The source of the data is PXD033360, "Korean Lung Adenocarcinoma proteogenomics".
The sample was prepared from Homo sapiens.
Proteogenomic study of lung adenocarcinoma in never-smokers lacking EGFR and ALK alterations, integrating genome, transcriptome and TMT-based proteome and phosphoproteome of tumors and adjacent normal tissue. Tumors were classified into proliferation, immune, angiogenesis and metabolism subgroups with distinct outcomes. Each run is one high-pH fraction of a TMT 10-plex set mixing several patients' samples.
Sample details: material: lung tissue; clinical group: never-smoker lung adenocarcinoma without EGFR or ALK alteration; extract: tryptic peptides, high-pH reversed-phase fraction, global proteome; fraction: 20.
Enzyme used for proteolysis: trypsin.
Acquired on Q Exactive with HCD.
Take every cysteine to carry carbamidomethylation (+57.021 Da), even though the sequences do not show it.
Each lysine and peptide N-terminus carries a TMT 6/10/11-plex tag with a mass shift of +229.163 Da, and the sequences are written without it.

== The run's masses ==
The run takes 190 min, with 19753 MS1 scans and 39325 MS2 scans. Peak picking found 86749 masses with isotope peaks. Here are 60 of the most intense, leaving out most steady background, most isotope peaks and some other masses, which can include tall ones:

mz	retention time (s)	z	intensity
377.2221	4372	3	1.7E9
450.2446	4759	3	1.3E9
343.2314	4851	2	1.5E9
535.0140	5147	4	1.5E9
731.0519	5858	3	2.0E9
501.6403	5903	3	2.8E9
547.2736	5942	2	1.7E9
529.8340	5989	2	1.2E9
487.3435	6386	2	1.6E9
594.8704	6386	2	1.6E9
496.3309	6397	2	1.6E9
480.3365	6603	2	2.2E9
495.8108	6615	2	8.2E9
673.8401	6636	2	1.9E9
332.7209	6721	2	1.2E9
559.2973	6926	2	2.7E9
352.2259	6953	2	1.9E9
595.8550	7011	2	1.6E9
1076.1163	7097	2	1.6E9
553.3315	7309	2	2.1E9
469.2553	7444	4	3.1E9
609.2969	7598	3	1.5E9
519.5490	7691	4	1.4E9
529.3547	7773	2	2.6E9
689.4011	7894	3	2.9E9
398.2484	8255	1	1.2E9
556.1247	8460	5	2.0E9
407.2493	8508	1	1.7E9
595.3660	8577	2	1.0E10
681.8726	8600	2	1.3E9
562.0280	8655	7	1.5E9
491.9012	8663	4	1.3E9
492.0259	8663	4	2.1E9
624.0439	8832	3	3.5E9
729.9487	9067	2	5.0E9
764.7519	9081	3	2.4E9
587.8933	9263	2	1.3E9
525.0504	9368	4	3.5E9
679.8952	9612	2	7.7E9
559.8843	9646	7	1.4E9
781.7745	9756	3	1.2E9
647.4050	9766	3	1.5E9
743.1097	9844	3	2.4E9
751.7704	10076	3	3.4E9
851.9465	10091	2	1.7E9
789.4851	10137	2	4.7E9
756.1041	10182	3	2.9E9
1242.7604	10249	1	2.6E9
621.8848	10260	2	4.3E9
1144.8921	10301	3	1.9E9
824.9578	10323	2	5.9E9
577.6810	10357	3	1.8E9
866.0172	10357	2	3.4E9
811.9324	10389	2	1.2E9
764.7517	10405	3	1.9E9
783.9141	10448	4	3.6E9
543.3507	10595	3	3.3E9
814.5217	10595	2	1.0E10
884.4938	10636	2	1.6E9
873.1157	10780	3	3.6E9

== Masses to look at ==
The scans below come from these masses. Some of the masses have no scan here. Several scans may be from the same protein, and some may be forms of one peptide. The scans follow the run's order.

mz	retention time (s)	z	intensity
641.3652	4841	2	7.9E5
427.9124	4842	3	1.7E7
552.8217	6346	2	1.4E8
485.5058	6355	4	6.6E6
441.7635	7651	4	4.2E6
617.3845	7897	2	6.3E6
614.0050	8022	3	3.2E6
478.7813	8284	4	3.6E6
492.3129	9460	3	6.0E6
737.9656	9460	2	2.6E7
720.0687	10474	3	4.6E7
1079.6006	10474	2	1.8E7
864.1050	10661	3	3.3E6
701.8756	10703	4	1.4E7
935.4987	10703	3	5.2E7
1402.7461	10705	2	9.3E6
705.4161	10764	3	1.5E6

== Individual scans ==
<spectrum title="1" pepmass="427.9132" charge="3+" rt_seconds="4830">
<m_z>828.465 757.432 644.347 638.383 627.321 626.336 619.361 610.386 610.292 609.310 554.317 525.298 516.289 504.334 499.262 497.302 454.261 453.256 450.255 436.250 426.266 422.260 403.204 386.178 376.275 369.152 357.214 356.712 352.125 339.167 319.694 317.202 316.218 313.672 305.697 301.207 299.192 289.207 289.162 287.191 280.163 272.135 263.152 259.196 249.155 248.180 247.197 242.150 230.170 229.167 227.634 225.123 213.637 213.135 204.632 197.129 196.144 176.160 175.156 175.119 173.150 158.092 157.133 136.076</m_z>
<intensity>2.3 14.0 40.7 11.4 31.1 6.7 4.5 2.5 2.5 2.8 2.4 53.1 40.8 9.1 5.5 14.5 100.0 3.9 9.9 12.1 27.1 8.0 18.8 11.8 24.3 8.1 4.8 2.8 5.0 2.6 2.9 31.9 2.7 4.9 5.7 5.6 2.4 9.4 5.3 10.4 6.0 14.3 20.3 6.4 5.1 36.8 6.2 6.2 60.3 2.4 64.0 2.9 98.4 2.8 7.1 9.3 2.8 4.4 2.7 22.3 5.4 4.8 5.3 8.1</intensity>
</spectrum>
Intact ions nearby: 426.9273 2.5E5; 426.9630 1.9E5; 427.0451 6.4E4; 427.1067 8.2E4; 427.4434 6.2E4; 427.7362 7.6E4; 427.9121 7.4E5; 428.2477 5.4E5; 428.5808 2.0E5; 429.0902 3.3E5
Annotation:
175.119 y1 +R
289.162 y2 +N
403.204 y3 +N
516.289 y4 +L
644.347 y5 +Q
757.432 y6 +L
828.465 y7 +A
317.202 b1 +S
454.261 b2 +H
227.634 b2++
525.298 b3 +A
263.152 b3++
638.383 b4 +L
319.694 b4++
158.092 y1-NH3
272.135 y2-NH3
386.178 y3-NH3
499.262 y4-NH3
627.321 y5-NH3
436.250 b2-H2O
289.207 a1
426.266 a2
497.302 a3
610.386 a4
242.150 int. LQ
230.170 cleaved tag
Candidates: {"SHALQLNNR": "high, 99%"}
Protein: Complement C4-B (C4B, P0C0L5) (or a close relative)

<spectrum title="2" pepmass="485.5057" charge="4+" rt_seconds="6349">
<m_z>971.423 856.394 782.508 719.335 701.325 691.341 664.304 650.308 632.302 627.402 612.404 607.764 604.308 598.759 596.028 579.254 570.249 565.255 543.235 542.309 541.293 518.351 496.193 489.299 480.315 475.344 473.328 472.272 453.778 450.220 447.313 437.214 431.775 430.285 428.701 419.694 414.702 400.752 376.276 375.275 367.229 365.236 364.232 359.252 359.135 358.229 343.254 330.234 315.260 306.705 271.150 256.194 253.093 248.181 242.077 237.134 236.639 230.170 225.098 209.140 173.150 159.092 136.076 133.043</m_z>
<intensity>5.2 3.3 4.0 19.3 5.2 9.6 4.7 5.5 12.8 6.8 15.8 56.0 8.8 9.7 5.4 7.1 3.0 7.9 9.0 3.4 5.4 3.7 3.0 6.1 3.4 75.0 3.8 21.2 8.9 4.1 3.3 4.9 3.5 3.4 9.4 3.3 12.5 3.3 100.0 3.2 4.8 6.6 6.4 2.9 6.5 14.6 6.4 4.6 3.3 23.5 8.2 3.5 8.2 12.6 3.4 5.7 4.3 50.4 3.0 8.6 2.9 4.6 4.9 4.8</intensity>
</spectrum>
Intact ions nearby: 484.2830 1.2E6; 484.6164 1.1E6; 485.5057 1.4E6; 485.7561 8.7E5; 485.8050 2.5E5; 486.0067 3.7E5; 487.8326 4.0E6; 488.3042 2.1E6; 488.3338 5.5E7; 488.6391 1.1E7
Annotation:
376.276 y1 +K
475.344 y2 +V
612.404 y3 +H
306.705 y3++
782.508 y5 +GI
542.309 y7++ +DW
358.229 b1 +Q
472.272 b2 +N
632.302 b3 +C
719.335 b4 +S
856.394 b5 +H
428.701 b5++
971.423 b6 +D
579.254 b7++ +W
607.764 b8++ +G
664.304 b9++ +I
359.252 y1-NH3
701.325 b4-H2O
419.694 b5-H2O++
570.249 b7-H2O++
598.759 b8-H2O++
330.234 a1
604.308 a3
691.341 a4
209.140 int. HV-CO
225.098 int. SH
237.134 int. HV
253.093 int. HD
359.135 int. DWG
496.193 int. HDWG
133.043 C(cam) immonium
159.092 W immonium
230.170 cleaved tag
Candidates: {"QNCSHDWGIHVK": "high, 99%"}
Protein: Antiviral innate immune response receptor RIG-I (RIGI, O95786)

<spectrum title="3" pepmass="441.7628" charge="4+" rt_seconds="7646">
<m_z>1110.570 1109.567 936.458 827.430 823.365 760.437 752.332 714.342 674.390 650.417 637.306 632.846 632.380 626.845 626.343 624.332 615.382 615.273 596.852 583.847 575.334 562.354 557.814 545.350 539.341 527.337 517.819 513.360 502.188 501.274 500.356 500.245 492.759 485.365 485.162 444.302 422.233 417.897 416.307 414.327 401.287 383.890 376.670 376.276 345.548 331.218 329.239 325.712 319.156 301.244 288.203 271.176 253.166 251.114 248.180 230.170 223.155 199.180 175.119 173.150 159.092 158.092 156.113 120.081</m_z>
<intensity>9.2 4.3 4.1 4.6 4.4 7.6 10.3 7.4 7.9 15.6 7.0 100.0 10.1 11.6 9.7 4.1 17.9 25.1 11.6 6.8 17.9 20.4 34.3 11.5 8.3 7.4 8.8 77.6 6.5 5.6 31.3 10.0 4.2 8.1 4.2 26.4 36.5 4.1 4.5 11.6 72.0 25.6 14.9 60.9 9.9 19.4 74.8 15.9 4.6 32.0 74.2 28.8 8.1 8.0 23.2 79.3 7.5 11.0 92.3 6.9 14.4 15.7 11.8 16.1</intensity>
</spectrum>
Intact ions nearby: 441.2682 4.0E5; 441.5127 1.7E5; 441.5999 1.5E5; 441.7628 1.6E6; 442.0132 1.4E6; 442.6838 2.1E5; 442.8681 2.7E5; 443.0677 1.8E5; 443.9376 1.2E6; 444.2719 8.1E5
Annotation:
175.119 y1 +R
288.203 y2 +I
401.287 y3 +I
500.356 y4 +V
615.382 y5 +D
501.274 y8++ +RDD
557.814 y9++ +I
626.343 y10++ +H
417.897 y10+++
329.239 b1 +V
513.360 b3 +LA
650.417 b4 +H
325.712 b4++
517.819 b7++ +IRD
345.548 b7+++
575.334 b8++ +D
383.890 b8+++
632.846 b9++ +D
422.233 b9+++
158.092 y1-NH3
271.176 y2-NH3
827.430 y7-H2O
492.759 y8-NH3++
624.332 b9-NH3++
301.244 a1
414.327 a2
485.365 a3
500.245 int. IRDD
502.188 int. RDDD
230.170 cleaved tag
626.845 y10++ isotope
Candidates: {"VLAHIRDDDVIIR": "high, 99%"}
Protein: Disintegrin and metalloproteinase domain-containing protein 17 (ADAM17, P78536)

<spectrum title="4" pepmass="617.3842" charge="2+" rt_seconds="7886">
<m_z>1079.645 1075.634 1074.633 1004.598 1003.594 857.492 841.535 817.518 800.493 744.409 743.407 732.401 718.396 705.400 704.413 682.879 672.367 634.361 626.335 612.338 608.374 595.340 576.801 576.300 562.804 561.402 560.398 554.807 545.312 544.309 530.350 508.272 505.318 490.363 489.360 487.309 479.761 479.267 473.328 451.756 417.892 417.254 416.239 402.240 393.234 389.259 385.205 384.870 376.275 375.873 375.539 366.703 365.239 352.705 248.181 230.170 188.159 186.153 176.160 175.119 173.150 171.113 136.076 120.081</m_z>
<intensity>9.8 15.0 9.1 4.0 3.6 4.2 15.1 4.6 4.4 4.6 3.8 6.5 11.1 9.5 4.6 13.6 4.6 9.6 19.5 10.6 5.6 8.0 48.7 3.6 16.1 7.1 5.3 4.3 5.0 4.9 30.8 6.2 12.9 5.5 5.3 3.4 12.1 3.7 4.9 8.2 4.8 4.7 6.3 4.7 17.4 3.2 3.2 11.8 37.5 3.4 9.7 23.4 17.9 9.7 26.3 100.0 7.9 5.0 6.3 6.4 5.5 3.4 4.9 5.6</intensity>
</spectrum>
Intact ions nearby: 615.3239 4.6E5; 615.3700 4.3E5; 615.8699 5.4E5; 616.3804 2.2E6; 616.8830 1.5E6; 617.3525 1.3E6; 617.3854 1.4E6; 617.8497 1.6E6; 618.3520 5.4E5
Annotation:
376.275 y1 +K
530.350 y3 +PG
841.535 y6 +PTL
393.234 b1 +Y
704.413 b4 +PTL
365.239 a1
608.374 precursor-H2O++
136.076 Y immonium
230.170 cleaved tag
Candidates: {"YPTLPGK": "low, 60%"}
Protein: Liprin-beta-2 (PPFIBP2, Q8ND30), if the peptide is right

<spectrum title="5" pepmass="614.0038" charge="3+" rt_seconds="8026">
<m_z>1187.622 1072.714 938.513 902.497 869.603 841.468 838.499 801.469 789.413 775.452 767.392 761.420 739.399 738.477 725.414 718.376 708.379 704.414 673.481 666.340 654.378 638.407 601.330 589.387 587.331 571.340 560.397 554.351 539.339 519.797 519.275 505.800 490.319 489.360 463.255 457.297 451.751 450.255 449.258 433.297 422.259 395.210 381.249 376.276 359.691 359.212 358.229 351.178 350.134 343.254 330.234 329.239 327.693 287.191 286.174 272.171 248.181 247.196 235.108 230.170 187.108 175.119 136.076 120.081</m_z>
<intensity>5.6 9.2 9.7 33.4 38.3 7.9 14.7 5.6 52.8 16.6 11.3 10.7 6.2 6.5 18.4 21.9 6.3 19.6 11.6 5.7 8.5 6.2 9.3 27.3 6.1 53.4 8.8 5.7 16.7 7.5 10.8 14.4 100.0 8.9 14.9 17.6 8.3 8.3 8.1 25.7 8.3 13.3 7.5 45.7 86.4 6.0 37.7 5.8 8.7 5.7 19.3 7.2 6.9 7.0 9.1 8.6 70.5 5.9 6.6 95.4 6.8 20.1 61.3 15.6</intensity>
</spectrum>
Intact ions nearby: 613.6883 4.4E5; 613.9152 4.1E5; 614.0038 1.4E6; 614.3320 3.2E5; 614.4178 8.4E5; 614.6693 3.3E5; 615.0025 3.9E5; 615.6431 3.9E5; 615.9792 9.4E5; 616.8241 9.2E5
Annotation:
376.276 y1 +K
433.297 y2 +G
490.319 y3 +G
589.387 y4 +V
704.414 y5 +D
775.452 y6 +A
938.513 y7 +Y
329.239 b1 +V
457.297 b2 +Q
571.340 b3 +N
718.376 b4 +M(+15.99)
789.413 b5 +A
902.497 b6 +L
654.378 b4-CH4SO
725.414 b5-CH4SO
838.499 b6-CH4SO
1187.622 b9-CH4SO
761.420 a5
350.134 int. YAD
136.076 Y immonium
230.170 cleaved tag
Candidates: {"VQNM(+15.99)ALYADVGGK": "high, 99%"}
Protein: Translocon-associated protein subunit delta (SSR4, P51571)

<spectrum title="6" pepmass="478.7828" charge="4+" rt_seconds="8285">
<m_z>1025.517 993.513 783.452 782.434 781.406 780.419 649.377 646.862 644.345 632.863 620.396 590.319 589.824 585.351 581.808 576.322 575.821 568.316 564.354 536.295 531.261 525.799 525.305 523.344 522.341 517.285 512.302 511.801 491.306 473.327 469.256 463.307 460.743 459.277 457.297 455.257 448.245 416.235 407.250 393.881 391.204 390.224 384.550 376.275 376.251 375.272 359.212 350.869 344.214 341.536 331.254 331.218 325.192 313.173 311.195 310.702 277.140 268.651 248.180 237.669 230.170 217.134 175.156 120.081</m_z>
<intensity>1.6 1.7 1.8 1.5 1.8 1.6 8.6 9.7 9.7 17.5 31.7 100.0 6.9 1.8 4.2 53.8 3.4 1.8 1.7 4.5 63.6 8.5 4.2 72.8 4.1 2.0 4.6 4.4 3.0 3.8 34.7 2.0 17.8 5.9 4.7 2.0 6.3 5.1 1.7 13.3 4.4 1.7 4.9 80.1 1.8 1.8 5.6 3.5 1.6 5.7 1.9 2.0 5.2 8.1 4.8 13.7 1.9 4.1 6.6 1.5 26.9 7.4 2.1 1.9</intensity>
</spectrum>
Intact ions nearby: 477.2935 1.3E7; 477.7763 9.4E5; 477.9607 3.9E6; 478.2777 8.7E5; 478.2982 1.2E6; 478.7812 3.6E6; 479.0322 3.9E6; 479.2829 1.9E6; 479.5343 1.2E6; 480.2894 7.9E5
Annotation:
376.275 y1 +K
523.344 y2 +F
620.396 y3 +P
310.702 y3++
359.212 b1 +E
416.235 b2 +G
531.261 b3 +D
644.345 b4 +L
781.406 b5 +H
391.204 b5++
469.256 b6++ +R
313.173 b6+++
525.799 b7++ +I
350.869 b7+++
590.319 b8++ +E
393.881 b8+++
646.862 b9++ +I
460.743 b6-NH3++
517.285 b7-NH3++
581.808 b8-NH3++
331.218 a1
407.250 int. LHR
536.295 int. HRIE
120.081 F immonium
230.170 cleaved tag
Candidates: {"EGDLHRIEIPFK": "high, 99%"}
Protein: Histone-arginine methyltransferase CARM1 (CARM1, Q86X55)

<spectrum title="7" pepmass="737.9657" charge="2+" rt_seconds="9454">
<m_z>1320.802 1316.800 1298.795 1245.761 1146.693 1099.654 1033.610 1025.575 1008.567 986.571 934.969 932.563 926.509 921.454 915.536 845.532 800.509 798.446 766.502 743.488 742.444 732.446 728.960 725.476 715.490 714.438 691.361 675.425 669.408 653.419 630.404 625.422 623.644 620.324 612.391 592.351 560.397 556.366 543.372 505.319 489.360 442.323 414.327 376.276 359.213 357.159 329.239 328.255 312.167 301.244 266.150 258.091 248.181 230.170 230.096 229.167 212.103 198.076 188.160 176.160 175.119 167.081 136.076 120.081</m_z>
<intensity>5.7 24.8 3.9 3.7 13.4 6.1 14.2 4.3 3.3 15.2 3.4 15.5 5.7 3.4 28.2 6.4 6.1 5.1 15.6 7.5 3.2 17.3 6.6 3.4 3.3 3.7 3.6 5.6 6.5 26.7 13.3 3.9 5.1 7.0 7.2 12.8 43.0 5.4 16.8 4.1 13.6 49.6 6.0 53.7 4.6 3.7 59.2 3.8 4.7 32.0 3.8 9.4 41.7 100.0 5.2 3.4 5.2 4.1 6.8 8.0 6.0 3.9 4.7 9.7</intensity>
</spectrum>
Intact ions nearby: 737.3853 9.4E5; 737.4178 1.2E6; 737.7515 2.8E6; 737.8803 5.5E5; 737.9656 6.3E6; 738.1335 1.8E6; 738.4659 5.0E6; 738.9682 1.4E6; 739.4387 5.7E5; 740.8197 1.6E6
Annotation:
376.276 y1 +K
489.360 y2 +I
560.397 y3 +A
675.425 y4 +D
732.446 y5 +G
845.532 y6 +L
932.563 y7 +S
1033.610 y8 +T
1146.693 y9 +L
329.239 b1 +V
442.323 b2 +L
543.372 b3 +T
630.404 b4 +S
743.488 b5 +L
800.509 b6 +G
915.536 b7 +D
986.571 b8 +A
1099.654 b9 +I
714.438 y5-H2O
612.391 b4-H2O
725.476 b5-H2O
301.244 a1
414.327 a2
715.490 a5
728.960 precursor-H2O++
230.170 cleaved tag
Candidates: {"VLTSLGDAIK": "high, 99%"}
Protein: Hemoglobin subunit gamma-2 (HBG2, P69892) (or a close relative)

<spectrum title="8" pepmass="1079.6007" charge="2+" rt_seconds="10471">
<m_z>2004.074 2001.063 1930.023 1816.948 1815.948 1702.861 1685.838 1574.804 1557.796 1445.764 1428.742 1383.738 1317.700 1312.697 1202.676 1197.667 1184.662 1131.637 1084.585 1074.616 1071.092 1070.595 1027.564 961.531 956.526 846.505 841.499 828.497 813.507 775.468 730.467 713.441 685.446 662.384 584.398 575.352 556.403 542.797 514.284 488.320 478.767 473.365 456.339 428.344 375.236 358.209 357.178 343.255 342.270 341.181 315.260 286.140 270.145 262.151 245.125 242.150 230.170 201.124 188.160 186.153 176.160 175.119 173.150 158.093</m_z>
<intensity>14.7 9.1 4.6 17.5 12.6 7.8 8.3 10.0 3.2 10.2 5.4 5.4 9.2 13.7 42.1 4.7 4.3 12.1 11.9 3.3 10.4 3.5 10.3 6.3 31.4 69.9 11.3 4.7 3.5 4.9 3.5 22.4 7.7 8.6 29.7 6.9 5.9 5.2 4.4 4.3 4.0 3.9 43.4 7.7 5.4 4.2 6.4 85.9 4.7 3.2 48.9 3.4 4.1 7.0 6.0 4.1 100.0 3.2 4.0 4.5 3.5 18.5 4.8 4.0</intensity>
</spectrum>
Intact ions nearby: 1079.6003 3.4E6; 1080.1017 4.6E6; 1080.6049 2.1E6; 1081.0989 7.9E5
Annotation:
175.119 y1 +R
262.151 y2 +S
375.236 y3 +I
488.320 y4 +I
575.352 y5 +S
662.384 y6 +S
775.468 y7 +L
846.505 y8 +A
961.531 y9 +D
1074.616 y10 +L
1131.637 y11 +G
1202.676 y12 +A
1317.700 y13 +D
1445.764 y14 +Q
1574.804 y15 +E
1702.861 y16 +Q
1815.948 y17 +I
343.255 b1 +I
456.339 b2 +I
584.398 b3 +Q
713.441 b4 +E
841.499 b5 +Q
956.526 b6 +D
1027.564 b7 +A
1084.585 b8 +G
1197.667 b9 +L
1312.697 b10 +D
1383.738 b11 +A
158.093 y1-NH3
245.125 y2-NH3
358.209 y3-NH3
828.497 y8-H2O
1184.662 y12-H2O
1428.742 y14-NH3
1685.838 y16-NH3
315.260 a1
428.344 a2
556.403 a3
685.446 a4
813.507 a5
1070.595 precursor-H2O++
1071.092 precursor-NH3++
201.124 int. LS
242.150 int. IQ
286.140 int. GLD
357.178 int. DAGL
230.170 cleaved tag
1816.948 y17 isotope
Candidates: {"IIQEQDAGLDALSSIISR": "high, 99%"}
Protein: Syntaxin-8 (STX8, Q9UNK0)

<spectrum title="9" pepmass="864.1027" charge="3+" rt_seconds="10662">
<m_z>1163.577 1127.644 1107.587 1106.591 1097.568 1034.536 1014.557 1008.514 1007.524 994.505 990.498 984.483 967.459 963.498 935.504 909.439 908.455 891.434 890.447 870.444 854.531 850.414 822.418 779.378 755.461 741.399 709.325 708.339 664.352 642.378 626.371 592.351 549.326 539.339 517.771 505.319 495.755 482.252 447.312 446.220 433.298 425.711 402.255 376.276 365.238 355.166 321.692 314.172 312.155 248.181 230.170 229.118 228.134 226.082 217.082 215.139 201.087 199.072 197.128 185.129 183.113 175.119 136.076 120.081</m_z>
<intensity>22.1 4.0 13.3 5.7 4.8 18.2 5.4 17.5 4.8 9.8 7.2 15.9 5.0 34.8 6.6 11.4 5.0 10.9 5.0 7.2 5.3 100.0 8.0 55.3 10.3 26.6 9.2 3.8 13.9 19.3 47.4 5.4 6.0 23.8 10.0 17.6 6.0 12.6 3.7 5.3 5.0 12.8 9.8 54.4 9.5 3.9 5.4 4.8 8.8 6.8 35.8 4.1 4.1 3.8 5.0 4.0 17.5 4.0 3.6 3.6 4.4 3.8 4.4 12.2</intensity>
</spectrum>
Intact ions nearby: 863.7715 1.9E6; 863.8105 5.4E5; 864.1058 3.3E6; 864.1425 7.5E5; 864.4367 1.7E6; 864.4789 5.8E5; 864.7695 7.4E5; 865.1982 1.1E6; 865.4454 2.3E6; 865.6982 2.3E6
Annotation: -
Candidates: no peptide assigned

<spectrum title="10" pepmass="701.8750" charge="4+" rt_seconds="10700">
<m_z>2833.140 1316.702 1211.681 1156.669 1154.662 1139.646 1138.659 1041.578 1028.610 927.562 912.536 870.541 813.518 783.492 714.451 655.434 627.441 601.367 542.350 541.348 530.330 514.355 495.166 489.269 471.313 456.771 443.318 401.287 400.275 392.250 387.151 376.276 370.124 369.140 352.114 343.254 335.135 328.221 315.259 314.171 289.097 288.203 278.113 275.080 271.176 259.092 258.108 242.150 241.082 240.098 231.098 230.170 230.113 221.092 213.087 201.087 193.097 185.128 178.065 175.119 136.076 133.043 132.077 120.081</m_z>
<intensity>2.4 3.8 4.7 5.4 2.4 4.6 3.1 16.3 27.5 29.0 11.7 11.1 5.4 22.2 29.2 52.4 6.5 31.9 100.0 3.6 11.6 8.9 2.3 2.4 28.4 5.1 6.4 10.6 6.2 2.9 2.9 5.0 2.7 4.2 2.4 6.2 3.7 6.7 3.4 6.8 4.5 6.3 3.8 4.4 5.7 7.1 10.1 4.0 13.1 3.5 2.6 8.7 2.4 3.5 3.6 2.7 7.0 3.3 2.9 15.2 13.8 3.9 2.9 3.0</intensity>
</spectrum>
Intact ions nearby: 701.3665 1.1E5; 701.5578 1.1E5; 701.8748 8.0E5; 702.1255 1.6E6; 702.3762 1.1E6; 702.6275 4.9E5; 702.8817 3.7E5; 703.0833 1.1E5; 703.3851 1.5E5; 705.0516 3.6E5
Annotation:
175.119 y1 +R
288.203 y2 +L
401.287 y3 +I
530.330 y4 +E
601.367 y5 +A
714.451 y6 +I
813.518 y7 +V
870.541 y8 +G
927.562 y9 +G
1028.610 y10 +T
1156.669 y11 +Q
1316.702 y12 +C
343.254 b1 +I
400.275 b2 +G
471.313 b3 +A
542.350 b4 +A
655.434 b5 +I
783.492 b6 +Q
912.536 b7 +E
1041.578 b8 +E
1154.662 b9 +L
1211.681 b10 +G
271.176 y2-NH3
1138.659 y11-H2O
1139.646 y11-NH3
315.259 a1
443.318 a3
514.355 a4
627.441 a5
185.128 int. AI
193.097 int. GY-CO
201.087 int. AE
221.092 int. GY
230.113 int. QT
231.098 int. EE-CO
240.098 int. QE-H2O
241.082 int. EE-H2O
242.150 int. IQ
258.108 int. QE
259.092 int. EE
275.080 int. NC
278.113 int. YN
289.097 int. CQ
314.171 int. IAE
335.135 int. GYN
369.140 int. QEE-H2O
387.151 int. QEE
495.166 int. GYNC
133.043 C(cam) immonium
136.076 Y immonium
230.170 cleaved tag
Candidates: {"IGAAIQEELGYNCQTGGVIAEILR": "high, 99%"}
Protein: Nucleolar protein 56 (NOP56, O00567)

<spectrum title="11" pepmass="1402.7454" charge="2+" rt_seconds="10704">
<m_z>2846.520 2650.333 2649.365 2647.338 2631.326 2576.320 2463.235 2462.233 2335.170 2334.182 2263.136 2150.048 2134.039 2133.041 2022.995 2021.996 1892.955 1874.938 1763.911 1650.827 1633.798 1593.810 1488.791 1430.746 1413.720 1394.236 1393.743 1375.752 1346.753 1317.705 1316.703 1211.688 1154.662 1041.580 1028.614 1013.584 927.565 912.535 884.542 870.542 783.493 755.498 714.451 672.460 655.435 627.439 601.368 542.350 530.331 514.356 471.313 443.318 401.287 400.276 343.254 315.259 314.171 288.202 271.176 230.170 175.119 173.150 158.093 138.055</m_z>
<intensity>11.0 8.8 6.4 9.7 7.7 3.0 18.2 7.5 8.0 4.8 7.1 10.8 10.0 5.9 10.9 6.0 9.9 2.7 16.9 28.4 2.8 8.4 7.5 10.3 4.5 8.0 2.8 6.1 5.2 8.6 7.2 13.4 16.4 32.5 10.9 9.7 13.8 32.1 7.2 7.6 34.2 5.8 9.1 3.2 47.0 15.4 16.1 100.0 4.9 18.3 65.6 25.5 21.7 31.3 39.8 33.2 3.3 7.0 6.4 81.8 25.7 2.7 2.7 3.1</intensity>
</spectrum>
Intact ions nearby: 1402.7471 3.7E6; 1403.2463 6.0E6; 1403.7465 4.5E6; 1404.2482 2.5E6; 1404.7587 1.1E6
Same neutral mass as scan 10, in a different charge state and at about the same time. Shared peaks include scan 10's y3, y4, y5, y6, y8, y9, y10 and y12.
Annotation:
175.119 y1 +R
288.202 y2 +L
401.287 y3 +I
530.331 y4 +E
601.368 y5 +A
714.451 y6 +I
870.542 y8 +GV
927.565 y9 +G
1028.614 y10 +T
1316.703 y12 +CQ
1430.746 y13 +N
1593.810 y14 +Y
1650.827 y15 +G
1763.911 y16 +L
1892.955 y17 +E
2021.996 y18 +E
2150.048 y19 +Q
2263.136 y20 +I
2334.182 y21 +A
2462.233 y23 +GA
343.254 b1 +I
400.276 b2 +G
471.313 b3 +A
542.350 b4 +A
655.435 b5 +I
783.493 b6 +Q
912.535 b7 +E
1041.580 b8 +E
1154.662 b9 +L
1211.688 b10 +G
1488.791 b12 +YN
158.093 y1-NH3
271.176 y2-NH3
1413.720 y13-NH3
1633.798 y15-NH3
1874.938 y17-H2O
2133.041 y19-NH3
315.259 a1
443.318 a3
514.356 a4
627.439 a5
755.498 a6
884.542 a7
1013.584 a8
1393.743 precursor-H2O++
1394.236 precursor-NH3++
314.171 int. IAE
230.170 cleaved tag
1317.705 y12 isotope
2022.995 y18 isotope
2134.039 y19-NH3 isotope
2335.170 y21 isotope
2463.235 y23 isotope
Candidates: {"IGAAIQEELGYNCQTGGVIAEILR": "high, 99%"}
Protein: Nucleolar protein 56 (NOP56, O00567)

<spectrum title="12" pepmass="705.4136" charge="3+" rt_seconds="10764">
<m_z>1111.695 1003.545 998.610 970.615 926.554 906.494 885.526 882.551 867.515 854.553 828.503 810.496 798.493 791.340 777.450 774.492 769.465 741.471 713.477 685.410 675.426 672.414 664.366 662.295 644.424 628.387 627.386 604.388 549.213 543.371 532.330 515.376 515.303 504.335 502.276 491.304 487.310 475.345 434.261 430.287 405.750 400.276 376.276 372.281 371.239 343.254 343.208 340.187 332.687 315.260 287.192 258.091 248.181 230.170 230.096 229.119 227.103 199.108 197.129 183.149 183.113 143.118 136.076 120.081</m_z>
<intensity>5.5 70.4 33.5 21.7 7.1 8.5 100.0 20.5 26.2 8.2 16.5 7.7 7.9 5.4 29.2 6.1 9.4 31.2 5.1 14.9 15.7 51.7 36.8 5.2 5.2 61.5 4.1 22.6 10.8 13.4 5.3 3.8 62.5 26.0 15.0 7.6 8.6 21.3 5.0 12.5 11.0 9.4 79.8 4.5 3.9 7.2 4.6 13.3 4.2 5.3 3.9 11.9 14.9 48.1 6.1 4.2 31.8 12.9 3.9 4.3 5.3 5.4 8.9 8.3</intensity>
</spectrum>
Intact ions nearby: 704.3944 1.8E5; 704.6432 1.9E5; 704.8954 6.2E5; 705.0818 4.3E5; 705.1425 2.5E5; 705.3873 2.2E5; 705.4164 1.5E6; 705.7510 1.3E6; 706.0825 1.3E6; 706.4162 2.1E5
Annotation:
376.276 y1 +K
504.335 y2 +Q
664.366 y3 +C
332.687 y3++
777.450 y4 +L
906.494 y5 +E
1003.545 y6 +P
502.276 y6++
287.192 b1 +G
400.276 b2 +I
515.303 b3 +D
628.387 b4 +L
741.471 b5 +L
828.503 b6 +S
885.526 b7 +G
998.610 b8 +I
1111.695 b9 +I
810.496 b6-H2O
867.515 b7-H2O
372.281 a2
487.310 a3
713.477 a5
970.615 a8
199.108 int. PE-CO
227.103 int. PE
229.119 int. ID
340.187 int. IPE
230.170 cleaved tag
Candidates: {"GIDLLSGIIPELCQK": "high, 99%"}
Protein: Phosphatidylinositol N-acetylglucosaminyltransferase subunit A (PIGA, P37287)

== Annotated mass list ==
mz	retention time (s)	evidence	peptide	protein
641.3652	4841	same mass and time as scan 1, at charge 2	SHALQLNNR	C4B (or a close relative)
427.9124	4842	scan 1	SHALQLNNR	C4B (or a close relative)
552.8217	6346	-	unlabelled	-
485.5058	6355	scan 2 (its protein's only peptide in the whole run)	QNCSHDWGIHVK	RIGI (rests on one peptide)
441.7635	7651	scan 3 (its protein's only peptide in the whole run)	VLAHIRDDDVIIR	ADAM17 (rests on one peptide)
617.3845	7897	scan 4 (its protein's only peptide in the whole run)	YPTLPGK (uncertain)	PPFIBP2, if the peptide is right (rests on one peptide)
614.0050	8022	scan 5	VQNM(+15.99)ALYADVGGK	SSR4
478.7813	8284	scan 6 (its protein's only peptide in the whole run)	EGDLHRIEIPFK	CARM1 (rests on one peptide)
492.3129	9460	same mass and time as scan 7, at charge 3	VLTSLGDAIK	HBG2 (or a close relative)
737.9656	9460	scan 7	VLTSLGDAIK	HBG2 (or a close relative)
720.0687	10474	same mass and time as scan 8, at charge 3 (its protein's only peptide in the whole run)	IIQEQDAGLDALSSIISR	STX8 (rests on one peptide)
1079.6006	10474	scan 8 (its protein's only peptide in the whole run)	IIQEQDAGLDALSSIISR	STX8 (rests on one peptide)
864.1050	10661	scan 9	unlabelled	-
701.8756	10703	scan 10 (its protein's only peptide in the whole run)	IGAAIQEELGYNCQTGGVIAEILR	NOP56 (rests on one peptide)
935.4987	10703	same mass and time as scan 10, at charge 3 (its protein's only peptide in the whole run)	IGAAIQEELGYNCQTGGVIAEILR	NOP56 (rests on one peptide)
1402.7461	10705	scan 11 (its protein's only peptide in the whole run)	IGAAIQEELGYNCQTGGVIAEILR	NOP56 (rests on one peptide)
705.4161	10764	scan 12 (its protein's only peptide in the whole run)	GIDLLSGIIPELCQK	PIGA (rests on one peptide)